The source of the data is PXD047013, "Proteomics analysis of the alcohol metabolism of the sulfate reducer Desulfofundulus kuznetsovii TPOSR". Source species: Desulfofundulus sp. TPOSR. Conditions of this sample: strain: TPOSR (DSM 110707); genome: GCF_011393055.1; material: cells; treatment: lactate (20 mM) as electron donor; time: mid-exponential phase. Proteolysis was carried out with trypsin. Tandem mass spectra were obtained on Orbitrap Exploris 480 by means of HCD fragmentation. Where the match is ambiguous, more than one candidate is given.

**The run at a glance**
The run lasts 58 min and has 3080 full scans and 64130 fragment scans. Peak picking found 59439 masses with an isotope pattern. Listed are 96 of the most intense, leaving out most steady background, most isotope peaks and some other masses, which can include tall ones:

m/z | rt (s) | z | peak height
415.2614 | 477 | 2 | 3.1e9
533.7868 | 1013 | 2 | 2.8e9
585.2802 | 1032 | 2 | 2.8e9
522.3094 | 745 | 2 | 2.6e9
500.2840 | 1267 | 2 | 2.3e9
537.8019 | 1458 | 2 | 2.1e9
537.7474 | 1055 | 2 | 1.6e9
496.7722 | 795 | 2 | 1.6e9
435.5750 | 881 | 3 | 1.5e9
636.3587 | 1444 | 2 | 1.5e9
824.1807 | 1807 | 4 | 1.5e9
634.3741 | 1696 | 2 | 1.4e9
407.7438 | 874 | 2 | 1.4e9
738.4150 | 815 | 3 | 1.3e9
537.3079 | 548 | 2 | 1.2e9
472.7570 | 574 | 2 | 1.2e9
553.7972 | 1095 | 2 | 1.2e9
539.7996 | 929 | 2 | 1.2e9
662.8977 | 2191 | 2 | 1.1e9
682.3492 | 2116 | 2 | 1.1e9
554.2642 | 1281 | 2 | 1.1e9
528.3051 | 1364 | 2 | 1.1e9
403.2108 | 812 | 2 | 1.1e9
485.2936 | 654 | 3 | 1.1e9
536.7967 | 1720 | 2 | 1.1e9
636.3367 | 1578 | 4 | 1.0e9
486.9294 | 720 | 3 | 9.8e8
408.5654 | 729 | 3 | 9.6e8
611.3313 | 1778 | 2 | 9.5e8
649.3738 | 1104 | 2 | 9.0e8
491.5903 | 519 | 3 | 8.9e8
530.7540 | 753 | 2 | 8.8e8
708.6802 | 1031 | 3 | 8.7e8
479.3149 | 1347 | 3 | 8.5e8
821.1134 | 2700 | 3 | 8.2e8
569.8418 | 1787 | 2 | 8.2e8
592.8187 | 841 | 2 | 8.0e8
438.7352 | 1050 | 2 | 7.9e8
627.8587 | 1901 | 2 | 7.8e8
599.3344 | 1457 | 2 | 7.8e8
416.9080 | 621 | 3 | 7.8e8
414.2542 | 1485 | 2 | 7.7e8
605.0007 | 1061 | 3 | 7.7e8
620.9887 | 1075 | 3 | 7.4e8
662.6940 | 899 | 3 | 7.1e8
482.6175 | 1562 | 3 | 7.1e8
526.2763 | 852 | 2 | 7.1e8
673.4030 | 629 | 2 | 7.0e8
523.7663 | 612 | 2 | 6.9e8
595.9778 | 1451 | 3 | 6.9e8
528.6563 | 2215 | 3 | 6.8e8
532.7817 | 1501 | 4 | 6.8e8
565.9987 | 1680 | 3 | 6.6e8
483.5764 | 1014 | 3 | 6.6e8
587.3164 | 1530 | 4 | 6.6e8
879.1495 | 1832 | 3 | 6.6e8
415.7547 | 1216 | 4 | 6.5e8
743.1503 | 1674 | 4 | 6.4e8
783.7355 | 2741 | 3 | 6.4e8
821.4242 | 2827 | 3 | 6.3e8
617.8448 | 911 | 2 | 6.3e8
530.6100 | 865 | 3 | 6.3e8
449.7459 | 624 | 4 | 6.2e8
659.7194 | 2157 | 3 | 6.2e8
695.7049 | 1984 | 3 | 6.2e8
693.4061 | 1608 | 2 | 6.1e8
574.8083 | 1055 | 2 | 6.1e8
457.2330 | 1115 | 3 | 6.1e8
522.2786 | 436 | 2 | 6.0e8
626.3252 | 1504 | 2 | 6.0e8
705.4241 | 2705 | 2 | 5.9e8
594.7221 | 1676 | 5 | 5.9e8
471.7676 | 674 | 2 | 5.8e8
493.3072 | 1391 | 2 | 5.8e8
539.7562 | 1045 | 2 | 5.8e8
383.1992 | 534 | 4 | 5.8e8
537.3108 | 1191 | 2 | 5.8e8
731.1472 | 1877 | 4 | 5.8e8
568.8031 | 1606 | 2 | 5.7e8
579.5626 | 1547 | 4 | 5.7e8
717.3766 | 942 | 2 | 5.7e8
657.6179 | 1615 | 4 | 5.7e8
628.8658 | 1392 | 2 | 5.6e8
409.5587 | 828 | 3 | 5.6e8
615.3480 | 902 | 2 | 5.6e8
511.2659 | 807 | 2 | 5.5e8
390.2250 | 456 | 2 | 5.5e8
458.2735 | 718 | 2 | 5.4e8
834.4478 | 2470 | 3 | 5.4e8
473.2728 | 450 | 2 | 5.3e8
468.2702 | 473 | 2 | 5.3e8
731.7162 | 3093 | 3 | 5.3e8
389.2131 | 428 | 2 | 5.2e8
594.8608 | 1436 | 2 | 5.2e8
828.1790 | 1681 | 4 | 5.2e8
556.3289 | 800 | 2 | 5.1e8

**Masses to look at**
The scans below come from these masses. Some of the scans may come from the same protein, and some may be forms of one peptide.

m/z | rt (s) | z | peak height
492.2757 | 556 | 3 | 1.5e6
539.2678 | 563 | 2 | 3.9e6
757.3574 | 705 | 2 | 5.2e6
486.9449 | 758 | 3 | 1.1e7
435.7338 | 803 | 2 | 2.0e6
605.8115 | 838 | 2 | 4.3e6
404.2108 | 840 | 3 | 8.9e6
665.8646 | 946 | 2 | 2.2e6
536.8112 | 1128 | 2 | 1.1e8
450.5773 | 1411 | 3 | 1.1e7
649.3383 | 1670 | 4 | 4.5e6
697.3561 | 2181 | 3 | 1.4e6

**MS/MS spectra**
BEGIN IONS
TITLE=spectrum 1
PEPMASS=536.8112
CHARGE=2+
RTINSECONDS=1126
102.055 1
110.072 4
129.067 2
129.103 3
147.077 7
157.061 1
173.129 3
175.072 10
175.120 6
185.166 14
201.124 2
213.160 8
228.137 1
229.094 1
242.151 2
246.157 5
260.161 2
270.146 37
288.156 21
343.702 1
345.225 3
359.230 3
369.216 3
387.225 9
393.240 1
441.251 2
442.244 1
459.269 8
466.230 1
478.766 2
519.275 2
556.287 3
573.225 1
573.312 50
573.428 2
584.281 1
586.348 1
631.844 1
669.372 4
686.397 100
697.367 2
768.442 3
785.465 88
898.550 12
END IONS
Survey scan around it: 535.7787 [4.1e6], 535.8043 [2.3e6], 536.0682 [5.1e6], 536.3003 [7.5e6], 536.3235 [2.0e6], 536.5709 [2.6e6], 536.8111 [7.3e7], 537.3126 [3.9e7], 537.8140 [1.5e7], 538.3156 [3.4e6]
Best candidate: SSIVLNNVAR
Confidence: high
Other possibilities: none
Marked peaks:
147.077  a2+
157.061  b2-H2O+
173.129  int. SI-CO
175.072  b2+
175.120  y1+
185.166  int. IV-CO
201.124  int. SI
213.160  int. IV
228.137  int. LN
229.094  int. NN
246.157  y2+
260.161  a3+
270.146  b3-H2O+
288.156  b3+
343.702  y6++
345.225  y3+
359.230  a4+
369.216  b4-H2O+
387.225  b4+
393.240  y7++
442.244  y4-NH3+
459.269  y4+
556.287  y5-NH3+
573.312  y5+
669.372  y6-NH3+
686.397  y6+
768.442  y7-NH3+
785.465  y7+
898.550  y8+

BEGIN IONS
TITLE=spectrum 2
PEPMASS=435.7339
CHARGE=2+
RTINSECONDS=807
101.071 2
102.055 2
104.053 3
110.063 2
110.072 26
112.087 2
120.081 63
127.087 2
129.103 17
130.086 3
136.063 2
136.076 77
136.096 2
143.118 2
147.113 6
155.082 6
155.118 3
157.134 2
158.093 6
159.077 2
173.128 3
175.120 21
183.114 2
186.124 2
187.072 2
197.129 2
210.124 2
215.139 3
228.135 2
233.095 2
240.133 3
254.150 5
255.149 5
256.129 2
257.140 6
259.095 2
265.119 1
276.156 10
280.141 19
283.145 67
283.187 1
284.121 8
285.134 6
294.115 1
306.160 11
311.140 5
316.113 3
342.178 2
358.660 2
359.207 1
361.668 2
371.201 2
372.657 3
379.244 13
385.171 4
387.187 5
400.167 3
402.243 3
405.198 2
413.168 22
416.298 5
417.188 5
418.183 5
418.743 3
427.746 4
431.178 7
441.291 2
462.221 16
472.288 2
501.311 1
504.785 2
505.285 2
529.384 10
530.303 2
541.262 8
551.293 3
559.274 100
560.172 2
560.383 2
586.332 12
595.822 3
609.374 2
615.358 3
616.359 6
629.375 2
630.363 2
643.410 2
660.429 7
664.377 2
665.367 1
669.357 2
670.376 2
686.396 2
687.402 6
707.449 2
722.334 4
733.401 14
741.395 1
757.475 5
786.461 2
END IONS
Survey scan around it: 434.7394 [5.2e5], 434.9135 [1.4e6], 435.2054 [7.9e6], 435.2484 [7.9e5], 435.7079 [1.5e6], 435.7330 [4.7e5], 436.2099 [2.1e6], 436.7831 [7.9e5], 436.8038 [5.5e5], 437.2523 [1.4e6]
Best candidate: HFNISPR
Confidence: fairly high
Other possibilities: none
Marked peaks:
110.072  Imm-H
112.087  Imm-R-NH3
120.081  Imm-F
158.093  y1-NH3+
175.120  y1+
228.135  y4-NH3++
255.149  y2-NH3+
257.140  a2+
285.134  b2+
342.178  y3-NH3+
359.207  y3+
472.288  y4+
586.332  y5+
733.401  y6+
Another precursor seems to contribute: FYPGEEK [z=2] - y1+ 147.113, y2+ 276.156, b2+ 311.140, y3+ 405.198, y4+ 462.221, y5+ 559.274, y6+ 722.334

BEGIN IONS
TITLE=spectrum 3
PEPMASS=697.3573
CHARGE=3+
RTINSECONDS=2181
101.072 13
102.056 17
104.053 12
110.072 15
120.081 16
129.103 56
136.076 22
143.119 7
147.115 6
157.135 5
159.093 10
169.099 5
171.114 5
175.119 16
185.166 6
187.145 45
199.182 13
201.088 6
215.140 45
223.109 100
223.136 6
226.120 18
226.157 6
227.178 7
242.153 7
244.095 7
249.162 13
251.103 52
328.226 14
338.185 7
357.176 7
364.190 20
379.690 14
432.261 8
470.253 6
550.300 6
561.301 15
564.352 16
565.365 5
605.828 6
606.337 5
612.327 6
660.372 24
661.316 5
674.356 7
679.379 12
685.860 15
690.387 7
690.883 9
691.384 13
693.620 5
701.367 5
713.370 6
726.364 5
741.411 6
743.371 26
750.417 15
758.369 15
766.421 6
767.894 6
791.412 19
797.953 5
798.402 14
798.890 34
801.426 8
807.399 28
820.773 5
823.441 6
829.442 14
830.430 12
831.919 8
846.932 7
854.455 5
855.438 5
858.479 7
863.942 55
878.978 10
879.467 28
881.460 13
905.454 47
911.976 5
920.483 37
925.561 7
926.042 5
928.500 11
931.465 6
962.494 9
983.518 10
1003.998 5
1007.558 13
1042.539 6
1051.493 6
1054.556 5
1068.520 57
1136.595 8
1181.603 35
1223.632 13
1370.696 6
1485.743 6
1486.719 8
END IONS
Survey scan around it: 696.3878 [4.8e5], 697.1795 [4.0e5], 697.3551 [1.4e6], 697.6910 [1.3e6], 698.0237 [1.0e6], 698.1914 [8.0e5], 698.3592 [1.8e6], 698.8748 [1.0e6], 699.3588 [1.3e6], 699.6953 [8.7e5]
Best candidate: SYILQDFSEKEADIIYR
Confidence: high
Other possibilities: none
Marked peaks:
101.072  Imm-Q
102.056  Imm-E
120.081  Imm-F
136.076  Imm-Y
175.119  y1+
223.109  a2+
251.103  b2+
338.185  y2+
364.190  b3+
564.352  y4+
612.327  y10++
679.379  y5+
685.860  y11++
743.371  y12++
750.417  y6+
798.402  y13-H2O++
798.890  y13-NH3++
807.399  y13++
855.438  y14-NH3++
863.942  y14++
879.467  y7+
911.976  y15-NH3++
920.483  y15++
1007.558  y8+
1136.595  y9+
1223.632  y10+
1370.696  y11+
1485.743  y12+

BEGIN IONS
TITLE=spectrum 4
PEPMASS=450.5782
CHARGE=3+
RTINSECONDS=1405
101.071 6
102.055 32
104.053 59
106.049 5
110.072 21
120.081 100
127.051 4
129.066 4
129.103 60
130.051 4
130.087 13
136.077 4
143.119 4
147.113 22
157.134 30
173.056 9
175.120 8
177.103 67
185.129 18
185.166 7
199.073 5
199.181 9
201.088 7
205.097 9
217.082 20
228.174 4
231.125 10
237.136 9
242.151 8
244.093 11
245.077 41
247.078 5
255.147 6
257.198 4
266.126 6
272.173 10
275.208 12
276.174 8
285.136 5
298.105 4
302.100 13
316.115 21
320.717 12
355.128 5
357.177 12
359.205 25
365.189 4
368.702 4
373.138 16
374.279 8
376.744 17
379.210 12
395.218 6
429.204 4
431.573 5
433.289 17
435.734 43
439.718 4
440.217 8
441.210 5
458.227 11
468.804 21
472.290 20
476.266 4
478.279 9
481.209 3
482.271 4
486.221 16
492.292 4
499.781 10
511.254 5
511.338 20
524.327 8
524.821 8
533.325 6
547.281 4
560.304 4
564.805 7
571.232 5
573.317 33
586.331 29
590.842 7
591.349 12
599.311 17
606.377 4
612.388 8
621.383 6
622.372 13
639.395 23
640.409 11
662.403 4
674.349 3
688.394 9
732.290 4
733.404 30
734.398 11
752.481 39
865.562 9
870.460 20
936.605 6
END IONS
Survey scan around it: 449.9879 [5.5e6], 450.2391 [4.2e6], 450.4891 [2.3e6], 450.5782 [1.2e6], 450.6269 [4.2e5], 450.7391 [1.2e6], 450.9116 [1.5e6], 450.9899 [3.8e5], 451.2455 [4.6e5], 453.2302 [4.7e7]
Compared with scan 2, this peptide measures about 479.26 Da heavier. The peaks in common include that scan's y1+, y3+, y4+, y5+ and y6+.
Best candidate: GFFKHFNISPR
Confidence: high
Other possibilities: none
Marked peaks:
110.072  Imm-H
120.081  Imm-F
175.120  y1+
177.103  a2+
205.097  b2+
255.147  y2-NH3+
272.173  y2+
359.205  y3+
435.734  y7++
439.718  b7++
472.290  y4+
499.781  y8++
560.304  int. FFKH
564.805  y9-NH3++
573.317  y9++
586.331  y5+
599.311  b5-H2O+
733.404  y6+
870.460  y7+
Another precursor seems to contribute: IAGDEMDEAIIQHVKK [z=4] - y1+ 147.113, b2+ 185.129, b3+ 242.151, y2+ 275.208, b4+ 357.177, y3+ 374.279, b5+ 486.221, y4+ 511.338, y5+ 639.395, b7+ 732.290, y6+ 752.481, y7+ 865.562, y8+ 936.605

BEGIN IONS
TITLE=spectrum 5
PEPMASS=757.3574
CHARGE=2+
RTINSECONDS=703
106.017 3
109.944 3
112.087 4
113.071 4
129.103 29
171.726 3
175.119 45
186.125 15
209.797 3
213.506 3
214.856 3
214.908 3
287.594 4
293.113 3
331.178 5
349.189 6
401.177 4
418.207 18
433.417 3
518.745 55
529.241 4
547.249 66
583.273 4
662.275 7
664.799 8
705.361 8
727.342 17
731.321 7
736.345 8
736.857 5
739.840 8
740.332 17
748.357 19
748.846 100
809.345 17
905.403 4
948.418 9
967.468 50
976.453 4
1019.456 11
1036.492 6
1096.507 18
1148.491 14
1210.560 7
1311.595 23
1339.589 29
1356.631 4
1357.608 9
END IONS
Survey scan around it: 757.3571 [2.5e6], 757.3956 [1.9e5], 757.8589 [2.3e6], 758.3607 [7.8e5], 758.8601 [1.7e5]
Best candidate: GKYEARFDENER
Confidence: high
Other possibilities: none
Marked peaks:
112.087  Imm-R-NH3
175.119  y1+
186.125  b2+
293.113  int. YE
331.178  b3-H2O+
349.189  b3+
401.177  y3-NH3+
418.207  y3+
518.745  y8++
529.241  y4-H2O+
547.249  y4+
583.273  y9++
662.275  y5+
664.799  y10++
705.361  b6+
748.357  precursor-H2O++
748.846  precursor-NH3++
809.345  y6+
948.418  y7-NH3+
967.468  b8+
1019.456  y8-NH3+
1036.492  y8+
1096.507  b9+
1148.491  y9-NH3+
1210.560  b10+
1311.595  a11+
1339.589  b11+

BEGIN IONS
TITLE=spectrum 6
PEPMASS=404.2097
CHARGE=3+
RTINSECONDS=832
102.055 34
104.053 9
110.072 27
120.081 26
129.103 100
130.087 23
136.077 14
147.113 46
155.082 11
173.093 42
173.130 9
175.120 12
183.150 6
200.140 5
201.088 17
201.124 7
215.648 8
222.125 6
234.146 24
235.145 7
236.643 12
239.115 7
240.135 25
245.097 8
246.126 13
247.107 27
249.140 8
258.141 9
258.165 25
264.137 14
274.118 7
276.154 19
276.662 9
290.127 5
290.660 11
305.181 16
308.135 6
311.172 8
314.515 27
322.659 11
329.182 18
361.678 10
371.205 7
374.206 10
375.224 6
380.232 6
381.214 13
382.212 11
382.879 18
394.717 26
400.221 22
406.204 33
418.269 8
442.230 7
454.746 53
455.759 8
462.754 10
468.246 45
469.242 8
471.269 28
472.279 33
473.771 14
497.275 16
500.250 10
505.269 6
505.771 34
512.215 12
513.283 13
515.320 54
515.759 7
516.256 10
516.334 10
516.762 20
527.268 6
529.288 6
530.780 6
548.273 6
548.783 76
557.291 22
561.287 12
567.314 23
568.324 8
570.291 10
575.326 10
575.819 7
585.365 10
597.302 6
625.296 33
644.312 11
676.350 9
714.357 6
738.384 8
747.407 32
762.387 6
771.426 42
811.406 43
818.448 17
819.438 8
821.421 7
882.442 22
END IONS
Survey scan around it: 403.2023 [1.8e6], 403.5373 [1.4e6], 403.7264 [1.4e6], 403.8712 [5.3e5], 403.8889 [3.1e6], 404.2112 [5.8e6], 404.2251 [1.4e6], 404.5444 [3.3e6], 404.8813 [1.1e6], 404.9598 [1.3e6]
Best candidate: AEKAPM[Oxidation]VSFSK
Confidence: high
Other possibilities: none
Marked peaks:
102.055  Imm-E
104.053  Imm-M
120.081  Imm-F
129.103  y1-H2O+
130.087  y1-NH3+
147.113  y1+
173.093  a2+
201.088  b2+
234.146  y2+
240.135  b5-H2O++
249.140  b5++
311.172  b3-H2O+
322.659  b6++
329.182  b3+
374.206  y7-CH4SO++
381.214  y3+
382.212  b4-H2O+
382.879  precursor-CH4SO+++
400.221  b4+
406.204  y7++
468.246  y4+
473.771  y9-CH4SO++
497.275  b5+
505.771  y9++
561.287  y10-H2O++
567.314  y5+
570.291  y10++
644.312  b6+
714.357  y6+
747.407  y7-CH4SO+
811.406  y7+
818.448  y8-CH4SO+
882.442  y8+

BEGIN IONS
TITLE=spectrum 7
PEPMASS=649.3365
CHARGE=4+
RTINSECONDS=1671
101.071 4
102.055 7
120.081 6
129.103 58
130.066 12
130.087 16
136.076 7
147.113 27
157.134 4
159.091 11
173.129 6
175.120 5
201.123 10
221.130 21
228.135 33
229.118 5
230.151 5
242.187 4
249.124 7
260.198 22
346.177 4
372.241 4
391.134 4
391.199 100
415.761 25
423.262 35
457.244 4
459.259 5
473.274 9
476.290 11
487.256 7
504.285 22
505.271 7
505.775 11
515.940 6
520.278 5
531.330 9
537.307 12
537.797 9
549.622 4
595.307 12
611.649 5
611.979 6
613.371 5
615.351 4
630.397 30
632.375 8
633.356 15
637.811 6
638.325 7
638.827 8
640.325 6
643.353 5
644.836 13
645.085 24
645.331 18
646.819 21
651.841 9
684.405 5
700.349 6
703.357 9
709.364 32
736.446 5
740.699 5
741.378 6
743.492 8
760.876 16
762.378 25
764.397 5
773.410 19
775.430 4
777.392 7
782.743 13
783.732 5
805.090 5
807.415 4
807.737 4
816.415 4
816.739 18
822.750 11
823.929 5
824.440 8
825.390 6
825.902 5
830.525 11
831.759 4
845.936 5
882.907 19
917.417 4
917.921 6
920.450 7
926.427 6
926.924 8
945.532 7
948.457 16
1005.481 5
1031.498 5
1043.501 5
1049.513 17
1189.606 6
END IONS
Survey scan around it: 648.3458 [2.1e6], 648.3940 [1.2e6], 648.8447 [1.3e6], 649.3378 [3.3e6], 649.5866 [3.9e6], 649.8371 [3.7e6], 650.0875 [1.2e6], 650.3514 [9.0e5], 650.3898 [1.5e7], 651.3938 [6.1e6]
Best candidate: TFVREEWTKDIDEDSLVRVEK
Confidence: high
Other possibilities: none
Marked peaks:
102.055  Imm-E
120.081  Imm-F
129.103  y1-H2O+
130.066  y2-NH3++
130.087  y1-NH3+
147.113  y1+
159.091  Imm-W
173.129  int. SL-CO
201.123  int. SL
221.130  a2+
229.118  int. DI
230.151  int. TK
249.124  b2+
372.241  y6++
415.761  y7++
473.274  y8++
504.285  b4+
515.940  y13+++
531.330  y4+
537.797  y9++
549.622  y14+++
595.307  y10++
611.649  y15+++
611.979  y15+++ 13C
613.371  y5-NH3+
630.397  y5+
637.811  b10-H2O++
644.836  precursor-H2O++++
645.085  precursor-NH3++++
645.331  precursor-NH3++++ 13C
646.819  b10++
651.841  y11++
700.349  y12-H2O++
703.357  b11++
709.364  y12++
740.699  b18+++
743.492  y6+
760.876  b12++
762.378  b6+
764.397  y13-H2O++
773.410  y13++
782.743  y19+++
816.739  b20+++
823.929  y14++
825.390  b13++
830.525  y7+
831.759  y20+++
882.907  b14++
917.417  b15-H2O++
917.921  b15-NH3++
926.427  b15++
926.924  b15++ 13C
945.532  y8+
948.457  b7+
1031.498  b8-H2O+
1049.513  b8+
1189.606  y10+

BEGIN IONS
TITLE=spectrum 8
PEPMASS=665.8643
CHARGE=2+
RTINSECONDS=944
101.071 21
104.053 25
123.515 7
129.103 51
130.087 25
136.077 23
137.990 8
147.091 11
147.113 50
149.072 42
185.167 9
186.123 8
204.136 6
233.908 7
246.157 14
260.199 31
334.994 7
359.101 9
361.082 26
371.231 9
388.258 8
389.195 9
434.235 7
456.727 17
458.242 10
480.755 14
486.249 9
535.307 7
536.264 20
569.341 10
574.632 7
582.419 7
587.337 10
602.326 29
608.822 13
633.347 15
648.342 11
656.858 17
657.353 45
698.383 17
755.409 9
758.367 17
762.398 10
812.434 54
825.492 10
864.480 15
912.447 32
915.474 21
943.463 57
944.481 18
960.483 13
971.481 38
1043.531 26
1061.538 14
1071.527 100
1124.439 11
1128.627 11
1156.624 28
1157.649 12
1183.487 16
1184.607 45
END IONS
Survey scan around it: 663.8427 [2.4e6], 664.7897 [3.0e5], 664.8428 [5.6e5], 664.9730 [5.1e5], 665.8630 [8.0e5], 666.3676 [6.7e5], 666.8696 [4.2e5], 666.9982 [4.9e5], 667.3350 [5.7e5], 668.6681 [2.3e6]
Best candidate: IRAVEEGGMQIK
Confidence: high
Other possibilities: none
Marked peaks:
101.071  Imm-Q
104.053  Imm-M
129.103  y1-H2O+
130.087  y1-NH3+
147.113  y1+
260.199  y2+
371.231  y3-NH3+
388.258  y3+
536.264  b10++
569.341  b5+
633.347  y6+
656.858  precursor-H2O++
657.353  precursor-NH3++
698.383  b6+
755.409  b7+
812.434  b8+
915.474  a9+
943.463  b9+
1043.531  y10-H2O+
1061.538  y10+
1071.527  b10+
1156.624  a11+
1184.607  b11+

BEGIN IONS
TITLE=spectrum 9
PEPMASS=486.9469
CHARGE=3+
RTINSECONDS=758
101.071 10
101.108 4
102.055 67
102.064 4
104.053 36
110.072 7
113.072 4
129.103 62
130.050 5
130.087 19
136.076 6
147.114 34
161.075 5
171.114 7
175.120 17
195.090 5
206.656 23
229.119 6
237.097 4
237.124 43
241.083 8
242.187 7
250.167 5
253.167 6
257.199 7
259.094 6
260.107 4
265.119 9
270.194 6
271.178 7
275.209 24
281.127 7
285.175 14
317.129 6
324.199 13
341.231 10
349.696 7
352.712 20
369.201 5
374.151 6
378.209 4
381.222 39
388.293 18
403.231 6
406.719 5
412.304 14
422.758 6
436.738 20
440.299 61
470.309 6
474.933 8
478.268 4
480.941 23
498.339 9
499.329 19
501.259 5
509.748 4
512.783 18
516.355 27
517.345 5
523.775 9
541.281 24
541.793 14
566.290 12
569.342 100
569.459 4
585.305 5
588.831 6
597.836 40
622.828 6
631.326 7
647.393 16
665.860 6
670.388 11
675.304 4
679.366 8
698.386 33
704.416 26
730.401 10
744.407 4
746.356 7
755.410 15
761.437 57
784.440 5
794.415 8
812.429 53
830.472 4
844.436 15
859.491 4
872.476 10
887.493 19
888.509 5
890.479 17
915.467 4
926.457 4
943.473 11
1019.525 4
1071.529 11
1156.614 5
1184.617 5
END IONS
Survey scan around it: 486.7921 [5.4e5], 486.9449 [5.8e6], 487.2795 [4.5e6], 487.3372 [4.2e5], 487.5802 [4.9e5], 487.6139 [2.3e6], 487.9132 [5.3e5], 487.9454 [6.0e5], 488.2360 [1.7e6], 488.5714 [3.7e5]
Against scan 8, the neutral mass is about 128.10 Da heavier. Shared peaks include that scan's b5+, b6+, b7+, b8+, b9+, b10+, b11+ and y1+. Moved by the same mass: that scan's y3+ to 516.355 (y4+ here), y6+ to 761.437 (y7+ here).
Best candidate: IRAVEEGGMQIKK
Confidence: fairly high
Other possibilities: none
Marked peaks:
101.071  Imm-Q
101.108  Imm-K
102.055  Imm-E
104.053  Imm-M
129.103  y1-H2O+
130.087  y1-NH3+
147.114  y1+
171.114  int. AV
229.119  int. VE
241.083  int. EE-H2O
242.187  int. IK
250.167  y4-NH3++
253.167  b2-NH3+
257.199  y2-H2O+
259.094  int. EE
260.107  int. MQ
270.194  b2+
275.209  y2+
285.175  b5++
317.129  int. GMQ
324.199  y5++
341.231  b3+
349.696  b6++
352.712  y6++
369.201  b7-H2O++
374.151  int. GGMQ
378.209  b7++
381.222  y7++
388.293  y3+
406.719  b8++
412.304  a4+
436.738  y8-H2O++
440.299  b4+
480.941  precursor-H2O+++
498.339  y4-H2O+
499.329  y4-NH3+
501.259  y9-H2O++
516.355  y4+
569.342  b5+
647.393  y5+
670.388  a6+
698.386  b6+
704.416  y6+
744.407  y7-NH3+
755.410  b7+
761.437  y7+
784.440  a8+
794.415  b8-H2O+
812.429  b8+
872.476  y8-H2O+
890.479  y8+
943.473  b9+
1019.525  y9+
1071.529  b10+
1156.614  a11+
1184.617  b11+

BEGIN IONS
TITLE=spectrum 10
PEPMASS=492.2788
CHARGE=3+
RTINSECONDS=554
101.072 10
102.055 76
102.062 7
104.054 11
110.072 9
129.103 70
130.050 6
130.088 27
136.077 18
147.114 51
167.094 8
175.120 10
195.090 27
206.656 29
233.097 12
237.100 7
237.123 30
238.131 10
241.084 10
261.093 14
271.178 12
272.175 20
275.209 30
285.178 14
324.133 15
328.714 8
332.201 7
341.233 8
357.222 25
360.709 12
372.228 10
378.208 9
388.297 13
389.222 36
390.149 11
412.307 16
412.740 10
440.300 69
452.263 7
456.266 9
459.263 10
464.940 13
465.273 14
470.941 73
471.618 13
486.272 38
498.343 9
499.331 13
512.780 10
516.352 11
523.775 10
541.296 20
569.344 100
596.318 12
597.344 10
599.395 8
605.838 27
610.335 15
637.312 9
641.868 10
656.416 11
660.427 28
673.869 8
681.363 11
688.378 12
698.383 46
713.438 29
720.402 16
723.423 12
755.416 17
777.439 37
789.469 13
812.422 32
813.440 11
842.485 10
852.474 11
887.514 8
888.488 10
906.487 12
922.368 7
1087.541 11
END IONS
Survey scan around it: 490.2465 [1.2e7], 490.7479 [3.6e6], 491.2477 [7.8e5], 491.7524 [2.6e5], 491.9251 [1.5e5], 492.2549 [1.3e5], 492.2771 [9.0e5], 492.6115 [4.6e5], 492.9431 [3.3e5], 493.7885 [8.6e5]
Compared with scan 9, this peptide measures about 16.00 Da heavier. Shared peaks include scan 9's b6+, b7+, b7++, b8+, y1+, y2+, y3+ and y4+. Moved by the same mass, divided by the ion's charge: scan 9's b10+ to 1087.541, y5++ to 332.201, y6+ to 720.402, y6++ to 360.709, y7+ to 777.439.
Best candidate: IRAVEEGGM[Oxidation]QIKK
Confidence: fairly high
Other possibilities: none
Marked peaks:
101.072  Imm-Q
102.055  Imm-E
104.054  Imm-M
129.103  y1-H2O+
130.088  y1-NH3+
147.114  y1+
275.209  y2+
285.178  b5++
332.201  y5++
341.233  b3+
357.222  y7-CH4SO++
360.709  y6++
378.208  b7++
388.297  y3+
389.222  y7++
390.149  int. GGM[Oxidation]Q
412.307  a4+
440.300  b4+
470.941  precursor-CH4SO+++
486.272  precursor-H2O+++
498.343  y4-H2O+
499.331  y4-NH3+
516.352  y4+
569.344  b5+
599.395  y5-CH4SO+
656.416  y6-CH4SO+
681.363  y12++
698.383  b6+
713.438  y7-CH4SO+
720.402  y6+
755.416  b7+
777.439  y7+
812.422  b8+
906.487  y8+
1087.541  b10+

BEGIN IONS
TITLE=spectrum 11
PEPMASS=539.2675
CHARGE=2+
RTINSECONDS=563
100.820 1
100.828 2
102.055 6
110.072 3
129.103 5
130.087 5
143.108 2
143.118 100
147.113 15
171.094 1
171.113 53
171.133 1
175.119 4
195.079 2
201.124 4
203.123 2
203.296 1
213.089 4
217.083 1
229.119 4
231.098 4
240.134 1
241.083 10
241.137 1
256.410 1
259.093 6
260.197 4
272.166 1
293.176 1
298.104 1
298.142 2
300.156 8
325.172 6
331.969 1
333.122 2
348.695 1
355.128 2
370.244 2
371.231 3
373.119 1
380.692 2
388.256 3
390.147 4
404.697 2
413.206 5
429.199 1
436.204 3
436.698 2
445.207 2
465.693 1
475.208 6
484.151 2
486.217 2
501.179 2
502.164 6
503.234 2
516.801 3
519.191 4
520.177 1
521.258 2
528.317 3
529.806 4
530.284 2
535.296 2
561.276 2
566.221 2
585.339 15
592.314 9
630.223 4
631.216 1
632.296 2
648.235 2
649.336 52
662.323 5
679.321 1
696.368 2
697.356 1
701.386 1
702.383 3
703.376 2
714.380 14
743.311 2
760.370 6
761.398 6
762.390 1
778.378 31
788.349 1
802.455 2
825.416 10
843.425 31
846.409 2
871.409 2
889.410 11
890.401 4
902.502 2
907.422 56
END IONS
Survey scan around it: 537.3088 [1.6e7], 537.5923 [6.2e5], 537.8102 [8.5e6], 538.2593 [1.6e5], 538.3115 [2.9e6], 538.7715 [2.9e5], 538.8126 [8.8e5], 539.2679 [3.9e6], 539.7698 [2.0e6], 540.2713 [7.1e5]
Compared with scan 8, this peptide measures about 253.19 Da lighter. The peaks in common include that scan's y1+, y2+ and y3+.
Best candidate: AVEEGGM[Oxidation]QIK
Confidence: high
Other possibilities: none
Marked peaks:
102.055  Imm-E
129.103  y1-H2O+
130.087  y1-NH3+
143.118  a2+
147.113  y1+
171.113  b2+
201.124  int. VE-CO
229.119  int. VE
231.098  int. EE-CO
241.083  int. EE-H2O
259.093  int. EE
260.197  y2+
300.156  b3+
325.172  y6++
333.122  int. GM[Oxidation]Q
370.244  y3-H2O+
371.231  y3-NH3+
380.692  y7-H2O++
388.256  y3+
390.147  int. GGM[Oxidation]Q
429.199  b4+
445.207  y8-H2O++
486.217  b5+
528.317  y5-CH4SO+
535.296  y4+
585.339  y6-CH4SO+
592.314  y5+
649.336  y6+
714.380  y7-CH4SO+
760.370  y7-H2O+
778.378  y7+
843.425  y8-CH4SO+
889.410  y8-H2O+
890.401  y8-NH3+
907.422  y8+

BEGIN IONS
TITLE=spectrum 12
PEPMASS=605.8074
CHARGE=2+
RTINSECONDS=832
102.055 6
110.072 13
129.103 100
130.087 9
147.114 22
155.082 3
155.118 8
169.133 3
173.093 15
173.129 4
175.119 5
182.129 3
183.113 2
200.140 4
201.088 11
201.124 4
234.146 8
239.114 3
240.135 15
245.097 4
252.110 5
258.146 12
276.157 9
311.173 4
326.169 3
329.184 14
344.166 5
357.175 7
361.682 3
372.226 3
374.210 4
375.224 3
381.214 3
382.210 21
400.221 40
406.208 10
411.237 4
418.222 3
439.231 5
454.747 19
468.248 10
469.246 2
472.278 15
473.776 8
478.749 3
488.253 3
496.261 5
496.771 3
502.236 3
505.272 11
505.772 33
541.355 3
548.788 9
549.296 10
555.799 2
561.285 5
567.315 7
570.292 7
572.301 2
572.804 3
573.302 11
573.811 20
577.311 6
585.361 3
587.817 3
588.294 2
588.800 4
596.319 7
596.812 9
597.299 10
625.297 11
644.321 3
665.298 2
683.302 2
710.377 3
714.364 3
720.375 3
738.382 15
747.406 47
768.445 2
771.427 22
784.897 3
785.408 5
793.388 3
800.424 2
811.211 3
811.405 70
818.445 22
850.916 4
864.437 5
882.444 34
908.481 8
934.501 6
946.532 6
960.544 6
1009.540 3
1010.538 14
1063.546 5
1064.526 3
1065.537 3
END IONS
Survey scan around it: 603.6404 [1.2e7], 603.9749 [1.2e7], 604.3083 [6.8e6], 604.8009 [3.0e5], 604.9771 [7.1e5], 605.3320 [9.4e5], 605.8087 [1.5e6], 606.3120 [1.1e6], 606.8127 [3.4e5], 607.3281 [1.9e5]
Same neutral mass as scan 6, in a different charge state and at about the same time. Recurring here: that scan's y3+, y4+, y5+, y7+, y7++, y8+, y9++ and y10++.
Best candidate: AEKAPM[Oxidation]VSFSK
Confidence: fairly high
Other possibilities: none
Marked peaks:
102.055  Imm-E
129.103  y1-H2O+
130.087  y1-NH3+
147.114  y1+
173.093  a2+
200.140  int. KA
201.088  b2+
234.146  y2+
240.135  b5-H2O++
245.097  int. PM[Oxidation]
258.146  int. EK
311.173  b3-H2O+
329.184  b3+
344.166  int. PM[Oxidation]V
372.226  a4+
374.210  y7-CH4SO++
381.214  y3+
382.210  b4-H2O+
400.221  b4+
406.208  y7++
468.248  y4+
473.776  y9-CH4SO++
496.771  y9-H2O++
505.772  y9++
561.285  y10-H2O++
567.315  y5+
570.292  y10++
573.811  precursor-CH4SO++
596.812  precursor-H2O++
597.299  precursor-NH3++
665.298  int. PM[Oxidation]VSFS
747.406  y7-CH4SO+
793.388  y7-H2O+
811.405  y7+
818.445  y8-CH4SO+
864.437  y8-H2O+
882.444  y8+
1010.538  y9+

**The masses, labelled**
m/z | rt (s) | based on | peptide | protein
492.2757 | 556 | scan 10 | IRAVEEGGM[Oxidation]QIKK | Uncharacterized protein (A0A1M6KQQ0)
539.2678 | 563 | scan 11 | AVEEGGM[Oxidation]QIK | Uncharacterized protein (A0A1M6KQQ0)
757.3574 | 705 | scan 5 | GKYEARFDENER | Uncharacterized protein (A0A1M6KQQ0)
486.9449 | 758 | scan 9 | IRAVEEGGMQIKK | Uncharacterized protein (A0A1M6KQQ0)
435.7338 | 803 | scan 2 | HFNISPR | Uncharacterized protein (A0A1M6KQQ0)
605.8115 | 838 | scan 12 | AEKAPM[Oxidation]VSFSK | Uncharacterized protein (A0A1M6KQQ0)
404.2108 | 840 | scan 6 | AEKAPM[Oxidation]VSFSK | Uncharacterized protein (A0A1M6KQQ0)
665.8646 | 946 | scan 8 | IRAVEEGGMQIK | Uncharacterized protein (A0A1M6KQQ0)
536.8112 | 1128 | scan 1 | SSIVLNNVAR | Uncharacterized protein (A0A1M6KQQ0)
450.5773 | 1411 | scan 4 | GFFKHFNISPR | Uncharacterized protein (A0A1M6KQQ0)
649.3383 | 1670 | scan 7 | TFVREEWTKDIDEDSLVRVEK | a variant or close relative of Predicted transposase YdaD (A0A1M6MR81)
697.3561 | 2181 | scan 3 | SYILQDFSEKEADIIYR | a variant or close relative of Predicted transposase YdaD (A0A1M6MR81)

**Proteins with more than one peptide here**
- Scans 1, 2, 4, 5, 6, 8, 9, 10, 11 and 12: 8 peptides of Uncharacterized protein (SAMN02745219_02948, A0A1M6KQQ0, Desulfofundulus thermosubterraneus). These scans cover residues 13-33, 54-66 and 73-95 of its 108 residues.
- Scans 3 and 7: 2 peptides of Predicted transposase YdaD (SAMN02745219_03508, A0A1M6MR81, Desulfofundulus thermosubterraneus) or of its close relatives.